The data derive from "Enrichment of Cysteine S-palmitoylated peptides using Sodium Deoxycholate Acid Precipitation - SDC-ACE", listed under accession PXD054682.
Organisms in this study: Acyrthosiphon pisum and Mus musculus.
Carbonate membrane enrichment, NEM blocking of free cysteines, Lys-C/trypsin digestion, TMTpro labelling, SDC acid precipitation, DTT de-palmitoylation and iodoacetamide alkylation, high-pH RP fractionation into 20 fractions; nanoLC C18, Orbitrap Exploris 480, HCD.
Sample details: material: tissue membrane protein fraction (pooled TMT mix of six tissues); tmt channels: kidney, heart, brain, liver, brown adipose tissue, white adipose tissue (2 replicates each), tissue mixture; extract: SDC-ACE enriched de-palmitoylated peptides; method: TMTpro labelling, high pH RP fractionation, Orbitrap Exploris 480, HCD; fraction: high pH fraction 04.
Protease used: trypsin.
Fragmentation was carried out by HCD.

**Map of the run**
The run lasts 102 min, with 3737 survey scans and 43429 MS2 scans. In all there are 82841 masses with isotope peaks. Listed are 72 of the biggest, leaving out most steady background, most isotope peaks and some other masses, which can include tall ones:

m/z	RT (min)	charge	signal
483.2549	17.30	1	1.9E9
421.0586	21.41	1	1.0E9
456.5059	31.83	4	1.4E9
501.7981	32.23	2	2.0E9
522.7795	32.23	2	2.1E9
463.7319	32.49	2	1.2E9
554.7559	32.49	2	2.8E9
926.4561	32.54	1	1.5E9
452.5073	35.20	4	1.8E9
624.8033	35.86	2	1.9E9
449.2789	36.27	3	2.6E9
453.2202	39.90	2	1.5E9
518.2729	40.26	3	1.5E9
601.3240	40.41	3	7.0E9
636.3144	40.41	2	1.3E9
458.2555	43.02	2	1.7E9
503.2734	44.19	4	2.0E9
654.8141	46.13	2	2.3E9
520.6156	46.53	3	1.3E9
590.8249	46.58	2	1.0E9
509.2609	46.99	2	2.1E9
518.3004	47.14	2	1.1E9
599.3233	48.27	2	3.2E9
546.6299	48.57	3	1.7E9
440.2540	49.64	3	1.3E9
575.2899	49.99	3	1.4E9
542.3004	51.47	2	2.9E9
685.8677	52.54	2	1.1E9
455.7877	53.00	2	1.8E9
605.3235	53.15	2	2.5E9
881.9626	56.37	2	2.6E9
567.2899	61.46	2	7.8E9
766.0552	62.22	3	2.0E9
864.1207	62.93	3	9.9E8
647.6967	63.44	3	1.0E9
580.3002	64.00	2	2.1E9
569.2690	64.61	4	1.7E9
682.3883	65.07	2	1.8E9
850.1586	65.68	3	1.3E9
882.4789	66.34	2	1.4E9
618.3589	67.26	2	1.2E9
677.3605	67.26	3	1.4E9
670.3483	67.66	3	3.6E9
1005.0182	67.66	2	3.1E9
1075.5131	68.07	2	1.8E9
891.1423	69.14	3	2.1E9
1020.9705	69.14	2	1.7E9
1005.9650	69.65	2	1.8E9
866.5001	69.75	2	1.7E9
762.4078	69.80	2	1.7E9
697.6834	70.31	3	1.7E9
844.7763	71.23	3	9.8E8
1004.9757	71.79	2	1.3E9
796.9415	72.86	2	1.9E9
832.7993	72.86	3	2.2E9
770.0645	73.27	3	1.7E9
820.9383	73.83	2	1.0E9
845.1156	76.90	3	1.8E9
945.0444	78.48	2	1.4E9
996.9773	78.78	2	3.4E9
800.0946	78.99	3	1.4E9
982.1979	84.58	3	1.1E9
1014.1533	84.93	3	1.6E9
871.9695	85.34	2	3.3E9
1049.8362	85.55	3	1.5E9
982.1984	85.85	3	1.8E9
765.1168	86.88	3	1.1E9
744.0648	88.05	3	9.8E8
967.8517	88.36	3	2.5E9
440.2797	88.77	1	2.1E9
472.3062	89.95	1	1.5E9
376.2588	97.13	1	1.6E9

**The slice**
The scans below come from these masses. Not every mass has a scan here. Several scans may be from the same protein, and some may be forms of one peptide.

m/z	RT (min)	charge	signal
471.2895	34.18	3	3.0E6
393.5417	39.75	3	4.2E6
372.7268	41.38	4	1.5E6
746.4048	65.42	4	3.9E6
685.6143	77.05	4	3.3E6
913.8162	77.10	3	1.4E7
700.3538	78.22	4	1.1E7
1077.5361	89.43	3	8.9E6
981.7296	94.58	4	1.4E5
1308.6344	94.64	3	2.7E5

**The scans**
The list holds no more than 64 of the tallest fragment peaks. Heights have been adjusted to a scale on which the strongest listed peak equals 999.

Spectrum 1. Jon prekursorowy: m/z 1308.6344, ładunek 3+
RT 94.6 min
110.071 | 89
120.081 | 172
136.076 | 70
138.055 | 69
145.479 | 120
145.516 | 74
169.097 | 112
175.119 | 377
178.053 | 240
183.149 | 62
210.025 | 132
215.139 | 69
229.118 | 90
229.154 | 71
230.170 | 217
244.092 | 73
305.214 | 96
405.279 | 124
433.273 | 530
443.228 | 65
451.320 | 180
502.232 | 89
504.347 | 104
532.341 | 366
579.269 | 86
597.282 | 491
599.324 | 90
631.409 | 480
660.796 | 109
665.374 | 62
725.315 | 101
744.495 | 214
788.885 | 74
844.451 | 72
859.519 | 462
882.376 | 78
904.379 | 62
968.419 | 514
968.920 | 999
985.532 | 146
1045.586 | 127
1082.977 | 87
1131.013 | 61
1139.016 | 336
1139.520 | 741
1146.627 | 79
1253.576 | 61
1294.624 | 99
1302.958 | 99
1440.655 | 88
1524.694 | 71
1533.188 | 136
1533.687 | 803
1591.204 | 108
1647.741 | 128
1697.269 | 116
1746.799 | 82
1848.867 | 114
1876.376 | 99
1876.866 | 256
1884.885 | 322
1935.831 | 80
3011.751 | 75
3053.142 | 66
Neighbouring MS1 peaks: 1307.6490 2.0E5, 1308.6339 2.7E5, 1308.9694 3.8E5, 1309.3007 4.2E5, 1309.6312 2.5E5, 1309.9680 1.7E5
Labelled peaks: 968.92 y16++ isotope, 1139.52 y19++ isotope, 433.27 b1+, 968.42 y16++, 597.28 y4+, 631.41 b3+, 859.52 b5+, 175.12 y1+, 532.34 b2+, 1139.02 y19++, 744.50 b4+, 1533.19 y26++, 1045.59 b7+, 405.28 a1+, 660.80 y10++, 504.35 a2+, 725.32 y11++, 1302.96 p-NH3+++, 305.21 cleaved tag, 229.12 int ID, 502.23 int C(cam)LLD, 579.27 y9++, 1935.83 y16+, 1146.63 b8+, 882.38 y14++, 244.09 int DQ, 136.08 imm(Y)
Proposed peptides:
1. (tmtpro)-QVVIDGETC(cam)LLDILDTAGQEEYSAMRDQYMR - secure

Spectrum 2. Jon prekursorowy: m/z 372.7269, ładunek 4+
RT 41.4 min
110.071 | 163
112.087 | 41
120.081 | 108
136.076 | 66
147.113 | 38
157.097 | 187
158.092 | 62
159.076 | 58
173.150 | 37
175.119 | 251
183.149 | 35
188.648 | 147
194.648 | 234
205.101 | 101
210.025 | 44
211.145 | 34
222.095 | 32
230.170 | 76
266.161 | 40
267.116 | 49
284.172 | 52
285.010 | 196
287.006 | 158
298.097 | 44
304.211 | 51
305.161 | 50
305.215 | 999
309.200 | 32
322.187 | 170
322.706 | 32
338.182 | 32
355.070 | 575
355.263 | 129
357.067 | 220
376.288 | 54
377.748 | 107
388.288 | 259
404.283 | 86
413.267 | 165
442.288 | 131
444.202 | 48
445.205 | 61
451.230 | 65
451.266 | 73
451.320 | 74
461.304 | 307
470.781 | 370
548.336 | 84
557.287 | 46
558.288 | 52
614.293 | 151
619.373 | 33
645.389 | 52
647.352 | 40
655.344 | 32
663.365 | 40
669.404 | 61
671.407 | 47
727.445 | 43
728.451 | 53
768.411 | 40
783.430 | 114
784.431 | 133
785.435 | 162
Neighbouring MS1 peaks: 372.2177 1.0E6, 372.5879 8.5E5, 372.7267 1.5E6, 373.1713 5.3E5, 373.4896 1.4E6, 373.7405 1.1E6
Labelled peaks: no assignments
Proposed peptides: not identified

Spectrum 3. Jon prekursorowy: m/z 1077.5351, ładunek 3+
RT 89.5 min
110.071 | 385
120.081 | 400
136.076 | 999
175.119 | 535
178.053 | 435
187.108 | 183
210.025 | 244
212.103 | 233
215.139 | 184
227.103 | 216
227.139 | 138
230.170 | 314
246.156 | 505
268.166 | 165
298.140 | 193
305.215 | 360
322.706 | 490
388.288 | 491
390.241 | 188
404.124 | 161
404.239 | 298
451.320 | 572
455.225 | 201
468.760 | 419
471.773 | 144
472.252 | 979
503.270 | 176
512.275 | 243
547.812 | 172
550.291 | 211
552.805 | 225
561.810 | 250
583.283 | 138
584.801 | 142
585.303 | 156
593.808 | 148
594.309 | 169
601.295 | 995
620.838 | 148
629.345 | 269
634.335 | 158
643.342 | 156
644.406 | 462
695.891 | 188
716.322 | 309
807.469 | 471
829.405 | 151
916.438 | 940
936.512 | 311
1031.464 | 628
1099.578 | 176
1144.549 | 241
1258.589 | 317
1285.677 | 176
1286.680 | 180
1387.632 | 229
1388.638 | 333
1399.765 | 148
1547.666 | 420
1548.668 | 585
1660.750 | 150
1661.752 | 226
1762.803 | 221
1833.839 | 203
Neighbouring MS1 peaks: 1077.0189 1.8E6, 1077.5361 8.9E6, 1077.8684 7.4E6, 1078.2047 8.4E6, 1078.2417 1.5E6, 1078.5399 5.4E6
Labelled peaks: 136.08 imm(Y), 601.30 y5+, 472.25 y4+, 916.44 y8+, 1031.46 y9+, 1548.67 y13+ isotope, 175.12 y1+, 246.16 y2+, 807.47 b4+, 644.41 int PNK(tmtpro), 1547.67 y13+, 305.22 cleaved tag, 1388.64 y12+ isotope, 1258.59 y11+, 936.51 int PNK(tmtpro)YE, 716.32 y6+, 404.24 b4++, 1144.55 y10+, 212.10 int PN, 1387.63 y12+, 1661.75 y14+ isotope, 227.10 int EP, 550.29 b6++, 455.23 y4-NH3+, 298.14 int PEA, 215.14 int TL, 187.11 int SV, 1286.68 b8+ isotope, 1285.68 b8+, 1099.58 b6+, 594.31 b7++ isotope, 404.12 int C(cam)EN, 634.34 b8-H2O++, 643.34 b8++, 585.30 b7-H2O++ isotope, 829.41 y7+, 1660.75 y14+, 593.81 b7++, 584.80 b7-H2O++, 583.28 y5-H2O+
Proposed peptides:
1. YPNK(tmtpro)YESVIATLC(cam)ENLDSLDEPEAR - probable

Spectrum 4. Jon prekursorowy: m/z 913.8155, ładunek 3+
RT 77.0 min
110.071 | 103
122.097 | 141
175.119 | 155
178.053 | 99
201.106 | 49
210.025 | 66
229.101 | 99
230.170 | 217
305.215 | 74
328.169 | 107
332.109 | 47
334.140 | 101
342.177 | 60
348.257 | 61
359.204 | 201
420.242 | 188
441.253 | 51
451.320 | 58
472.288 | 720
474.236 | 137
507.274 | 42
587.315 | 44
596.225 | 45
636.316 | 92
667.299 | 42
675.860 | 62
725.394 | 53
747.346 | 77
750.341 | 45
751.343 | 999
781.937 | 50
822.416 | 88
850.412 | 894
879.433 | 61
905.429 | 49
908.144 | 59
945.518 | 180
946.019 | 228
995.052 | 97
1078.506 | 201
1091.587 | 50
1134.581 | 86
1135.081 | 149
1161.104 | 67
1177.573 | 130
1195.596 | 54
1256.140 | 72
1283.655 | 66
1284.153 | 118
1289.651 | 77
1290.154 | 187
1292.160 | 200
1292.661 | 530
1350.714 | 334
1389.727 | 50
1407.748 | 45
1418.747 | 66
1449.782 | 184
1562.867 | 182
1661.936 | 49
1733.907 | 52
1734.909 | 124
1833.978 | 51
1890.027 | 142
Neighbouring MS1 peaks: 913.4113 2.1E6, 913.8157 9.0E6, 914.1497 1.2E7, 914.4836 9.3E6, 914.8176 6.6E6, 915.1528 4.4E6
Labelled peaks: 751.34 b4+, 850.41 b5+, 472.29 y4+, 1350.71 y9+, 946.02 y14++ isotope, 1078.51 b7+, 359.20 y3+, 420.24 b1+, 1449.78 y10+, 1562.87 y11+, 945.52 y14++, 175.12 y1+, 1135.08 b15++ isotope, 1890.03 y14+, 1177.57 b8+, 328.17 int VPM, 229.10 int PM, 995.05 y15++, 636.32 b3+, 822.42 a5+, 1134.58 b15++, 747.35 y6+, 305.22 cleaved tag, 675.86 y9++, 342.18 y3-NH3+, 908.14 p-NH3+++, 725.39 y10++, 441.25 int PMVL, 1389.73 b10+, 781.94 y11++, 1661.94 y12+, 201.11 int PM-CO, 332.11 int SED, 587.32 y5+, 507.27 b2+
Proposed peptides:
1. (tmtpro)-DSEDVPMVLVGNK(tmtpro)C(cam)DLPSR - secure

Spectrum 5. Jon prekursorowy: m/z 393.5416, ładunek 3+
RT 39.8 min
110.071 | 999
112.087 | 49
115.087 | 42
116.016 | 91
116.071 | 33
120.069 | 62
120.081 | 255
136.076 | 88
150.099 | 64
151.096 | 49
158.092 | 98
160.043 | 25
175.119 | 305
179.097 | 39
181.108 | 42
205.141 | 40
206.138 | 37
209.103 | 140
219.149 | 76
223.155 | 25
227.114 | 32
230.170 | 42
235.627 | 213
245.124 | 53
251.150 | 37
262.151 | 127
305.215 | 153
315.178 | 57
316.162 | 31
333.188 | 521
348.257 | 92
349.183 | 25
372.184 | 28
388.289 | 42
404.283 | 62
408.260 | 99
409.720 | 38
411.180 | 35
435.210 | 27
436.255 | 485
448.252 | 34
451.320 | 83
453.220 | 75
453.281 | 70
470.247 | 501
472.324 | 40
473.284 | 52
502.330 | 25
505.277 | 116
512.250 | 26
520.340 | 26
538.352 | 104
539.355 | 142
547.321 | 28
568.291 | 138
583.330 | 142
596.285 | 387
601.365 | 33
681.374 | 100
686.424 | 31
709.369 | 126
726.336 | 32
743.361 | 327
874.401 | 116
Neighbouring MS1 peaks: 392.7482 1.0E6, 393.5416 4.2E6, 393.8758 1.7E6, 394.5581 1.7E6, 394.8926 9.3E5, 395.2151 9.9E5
Labelled peaks: 110.07 imm(H), 333.19 y3+, 470.25 y4+, 436.26 b1+, 596.29 b2+, 743.36 y6+, 175.12 y1+, 235.63 y4++, 305.22 cleaved tag, 583.33 y5+, 209.10 int HA, 568.29 a2+, 262.15 y2+, 709.37 b3+, 681.37 a3+, 408.26 a1+, 158.09 y1-NH3+, 453.22 y4-NH3+, 315.18 y3-H2O+, 245.12 y2-NH3+, 112.09 imm(R-NH3), 181.11 int HA-CO, 251.15 int LH, 411.18 int C(cam)LH, 726.34 y6-NH3+, 227.11 y4-NH3++, 316.16 y3-NH3+, 372.18 y6++, 223.16 int LH-CO
Proposed peptides:
1. (tmtpro)-MC(cam)LHASR - secure

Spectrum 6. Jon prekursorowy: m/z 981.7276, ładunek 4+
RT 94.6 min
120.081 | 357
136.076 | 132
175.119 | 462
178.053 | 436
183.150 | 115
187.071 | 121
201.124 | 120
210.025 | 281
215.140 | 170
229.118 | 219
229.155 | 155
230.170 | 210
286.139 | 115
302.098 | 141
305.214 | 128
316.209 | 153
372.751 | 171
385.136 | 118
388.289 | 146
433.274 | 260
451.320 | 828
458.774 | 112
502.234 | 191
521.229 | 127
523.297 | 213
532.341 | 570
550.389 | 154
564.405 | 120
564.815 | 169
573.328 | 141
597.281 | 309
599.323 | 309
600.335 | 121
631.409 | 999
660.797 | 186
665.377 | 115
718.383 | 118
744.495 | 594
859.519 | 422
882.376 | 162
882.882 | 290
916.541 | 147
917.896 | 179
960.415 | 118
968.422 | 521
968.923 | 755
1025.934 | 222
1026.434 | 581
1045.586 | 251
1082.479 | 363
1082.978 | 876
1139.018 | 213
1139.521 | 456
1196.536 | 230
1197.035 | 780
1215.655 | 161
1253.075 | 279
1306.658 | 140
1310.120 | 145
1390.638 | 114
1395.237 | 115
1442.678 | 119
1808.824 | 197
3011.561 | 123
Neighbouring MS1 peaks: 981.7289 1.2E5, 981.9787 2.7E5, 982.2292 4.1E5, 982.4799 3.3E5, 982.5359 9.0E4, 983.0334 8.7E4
The same neutral mass as scan 1, at another charge and at about the same time. Shared peaks include scan 1's b5+, b7+, y1+, y4+, y10++, y14++, y16++ and y19++.
Labelled peaks: 631.41 b3+, 1082.98 y18++ isotope, 968.92 y16++ isotope, 744.50 b4+, 532.34 b2+, 968.42 y16++, 175.12 y1+, 1139.52 y19++ isotope, 859.52 b5+, 1082.48 y18++, 597.28 y4+, 882.88 y14++ isotope, 1253.08 y21++, 433.27 b1+, 1045.59 b7+, 1196.54 y20++, 1025.93 y17++, 229.12 int ID, 1139.02 y19++, 502.23 int C(cam)LLD, 660.80 y10++, 917.90 y15++, 882.38 y14++, 916.54 b6+, 302.10 int DGE, 1306.66 b9+, 136.08 imm(Y), 305.21 cleaved tag, 187.07 int GE, 201.12 int ID-CO, 286.14 int IDG
Proposed peptides:
1. (tmtpro)-QVVIDGETC(cam)LLDILDTAGQEEYSAMRDQYMR - secure

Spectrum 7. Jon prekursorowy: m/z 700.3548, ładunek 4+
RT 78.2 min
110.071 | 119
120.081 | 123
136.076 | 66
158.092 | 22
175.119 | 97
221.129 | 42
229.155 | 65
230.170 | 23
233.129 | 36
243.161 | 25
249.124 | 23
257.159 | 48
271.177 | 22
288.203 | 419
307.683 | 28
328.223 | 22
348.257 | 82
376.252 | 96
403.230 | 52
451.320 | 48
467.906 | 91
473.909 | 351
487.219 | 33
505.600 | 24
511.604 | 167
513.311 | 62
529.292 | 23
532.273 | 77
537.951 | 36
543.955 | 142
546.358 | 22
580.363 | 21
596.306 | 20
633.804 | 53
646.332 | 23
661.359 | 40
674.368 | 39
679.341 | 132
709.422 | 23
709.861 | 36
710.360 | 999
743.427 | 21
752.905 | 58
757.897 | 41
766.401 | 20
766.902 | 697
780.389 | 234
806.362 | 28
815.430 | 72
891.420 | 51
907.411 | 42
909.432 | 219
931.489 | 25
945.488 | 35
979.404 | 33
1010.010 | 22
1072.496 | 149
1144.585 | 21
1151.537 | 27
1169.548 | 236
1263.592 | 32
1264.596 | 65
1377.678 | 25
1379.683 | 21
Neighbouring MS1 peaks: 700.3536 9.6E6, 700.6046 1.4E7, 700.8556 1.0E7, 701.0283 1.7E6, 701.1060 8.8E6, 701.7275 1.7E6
Labelled peaks: 710.36 b9++, 766.90 b10++, 288.20 y2+, 473.91 b9+++, 1169.55 y9+, 780.39 y6+, 909.43 y7+, 511.60 b10+++, 1072.50 y8+, 543.96 b11+++, 679.34 y5+, 120.08 imm(F), 110.07 imm(H), 175.12 y1+, 376.25 b1+, 348.26 a1+, 532.27 y4+, 815.43 b11++, 136.08 imm(Y), 513.31 b2+, 633.80 y10++, 403.23 y3+, 891.42 y7-H2O+, 257.16 b2++, 221.13 int TF-CO, 757.90 b10-H2O++, 945.49 b13++, 487.22 int PPYE, 307.68 b3++, 1151.54 y9-H2O+, 249.12 int TF, 158.09 y1-NH3+, 1010.01 b14++, 271.18 y2-NH3+, 1379.68 y11+, 596.31 b7++
Proposed peptides:
1. (tmtpro)-AHTC(cam)FNRLDLPPYETFEDLR - secure

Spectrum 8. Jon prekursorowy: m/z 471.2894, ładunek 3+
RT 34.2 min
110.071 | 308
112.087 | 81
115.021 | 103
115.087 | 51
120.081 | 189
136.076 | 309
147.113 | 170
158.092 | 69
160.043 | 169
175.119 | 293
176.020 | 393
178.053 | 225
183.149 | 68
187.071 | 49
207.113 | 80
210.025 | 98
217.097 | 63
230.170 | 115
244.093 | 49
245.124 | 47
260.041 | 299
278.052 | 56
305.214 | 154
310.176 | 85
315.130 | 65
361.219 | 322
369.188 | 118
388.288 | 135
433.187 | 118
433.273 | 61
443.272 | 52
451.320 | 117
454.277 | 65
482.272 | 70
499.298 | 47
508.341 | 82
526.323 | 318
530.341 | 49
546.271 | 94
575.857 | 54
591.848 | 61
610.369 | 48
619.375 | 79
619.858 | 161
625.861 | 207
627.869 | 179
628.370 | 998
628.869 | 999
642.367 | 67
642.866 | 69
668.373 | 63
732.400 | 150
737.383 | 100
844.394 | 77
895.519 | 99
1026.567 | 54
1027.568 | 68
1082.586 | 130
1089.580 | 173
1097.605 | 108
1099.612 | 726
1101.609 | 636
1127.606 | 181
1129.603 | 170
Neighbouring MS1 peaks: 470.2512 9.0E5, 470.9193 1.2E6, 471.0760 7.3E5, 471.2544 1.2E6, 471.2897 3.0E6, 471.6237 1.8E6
Labelled peaks: 361.22 y3+, 526.32 b4++, 175.12 y1+, 305.21 cleaved tag, 112.09 imm(R-NH3), 619.38 b6++, 158.09 y1-NH3+, 433.27 b1+, 575.86 b5++, 610.37 b6-H2O++, 245.12 y2-NH3+
Proposed peptides:
1. (tmtpro)-QAK(tmtpro)DVSR - probable

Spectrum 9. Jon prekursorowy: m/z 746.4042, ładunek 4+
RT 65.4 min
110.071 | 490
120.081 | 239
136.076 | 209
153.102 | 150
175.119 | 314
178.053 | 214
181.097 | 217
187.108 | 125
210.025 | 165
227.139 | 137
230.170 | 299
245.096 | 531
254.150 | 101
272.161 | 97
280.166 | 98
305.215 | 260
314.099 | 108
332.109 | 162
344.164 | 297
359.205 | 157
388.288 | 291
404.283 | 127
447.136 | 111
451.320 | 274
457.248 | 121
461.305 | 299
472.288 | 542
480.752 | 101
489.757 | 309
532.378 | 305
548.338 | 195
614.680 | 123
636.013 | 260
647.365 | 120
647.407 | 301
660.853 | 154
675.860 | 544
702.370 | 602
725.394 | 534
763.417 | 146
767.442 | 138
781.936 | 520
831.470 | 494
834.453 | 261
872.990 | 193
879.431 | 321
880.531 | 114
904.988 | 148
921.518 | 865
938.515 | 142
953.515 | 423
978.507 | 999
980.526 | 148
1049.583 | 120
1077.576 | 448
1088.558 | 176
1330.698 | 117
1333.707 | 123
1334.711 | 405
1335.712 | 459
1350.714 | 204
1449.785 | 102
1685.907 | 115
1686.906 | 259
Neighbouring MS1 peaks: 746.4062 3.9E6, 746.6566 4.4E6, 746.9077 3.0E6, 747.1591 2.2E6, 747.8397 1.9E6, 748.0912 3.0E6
Against scan 4, the neutral mass is about 243.16 Da heavier. Shared peaks include scan 4's y1+, y3+, y4+, y9+, y9++, y10+, y10++ and y11++.
Labelled peaks: 978.51 b6+, 921.52 y14-CH4SO++, 675.86 y9++, 472.29 y4+, 725.39 y10++, 781.94 y11++, 831.47 y12++, 1077.58 b7+, 953.52 y14++, 175.12 y1+, 489.76 b6++, 532.38 b2+, 647.41 b3+, 344.16 int VPM(ox), 636.01 y14+++, 305.22 cleaved tag, 1350.71 y9+, 872.99 y13-CH4SO++, 332.11 int DSE, 359.21 y3+, 904.99 y13++, 457.25 int PM(ox)VL, 1049.58 a7+, 447.14 int DSED, 314.10 int DSE-H2O, 1449.79 y10+, 480.75 b6-H2O++
Proposed peptides:
1. VK(tmtpro)DSEDVPM(ox)VLVGNK(tmtpro)C(cam)DLPSR - secure

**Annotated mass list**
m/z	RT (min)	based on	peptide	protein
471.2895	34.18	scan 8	(tmtpro)-QAK(tmtpro)DVSR	Clta
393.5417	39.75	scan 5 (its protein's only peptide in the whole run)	(tmtpro)-MC(cam)LHASR	Emc9 (rests on one peptide)
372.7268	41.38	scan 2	unassigned	-
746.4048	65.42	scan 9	VK(tmtpro)DSEDVPM(ox)VLVGNK(tmtpro)C(cam)DLPSR	Kras
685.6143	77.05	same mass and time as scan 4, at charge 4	(tmtpro)-DSEDVPMVLVGNK(tmtpro)C(cam)DLPSR	Kras
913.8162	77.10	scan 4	(tmtpro)-DSEDVPMVLVGNK(tmtpro)C(cam)DLPSR	Kras
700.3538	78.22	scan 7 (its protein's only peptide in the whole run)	(tmtpro)-AHTC(cam)FNRLDLPPYETFEDLR	Nedd4l (rests on one peptide)
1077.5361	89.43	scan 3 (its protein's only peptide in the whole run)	YPNK(tmtpro)YESVIATLC(cam)ENLDSLDEPEAR	Ap1b1 (rests on one peptide)
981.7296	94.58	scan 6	(tmtpro)-QVVIDGETC(cam)LLDILDTAGQEEYSAMRDQYMR	Kras (or a close relative)
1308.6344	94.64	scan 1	(tmtpro)-QVVIDGETC(cam)LLDILDTAGQEEYSAMRDQYMR	Kras (or a close relative)

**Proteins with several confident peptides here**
- Scans 1, 4, 6 and 9: 3 peptides of GTPase KRas (Kras, P32883). These scans cover residues 43-73 and 103-123 of its 189 residues. 1 of the peptides could also come from a close relative.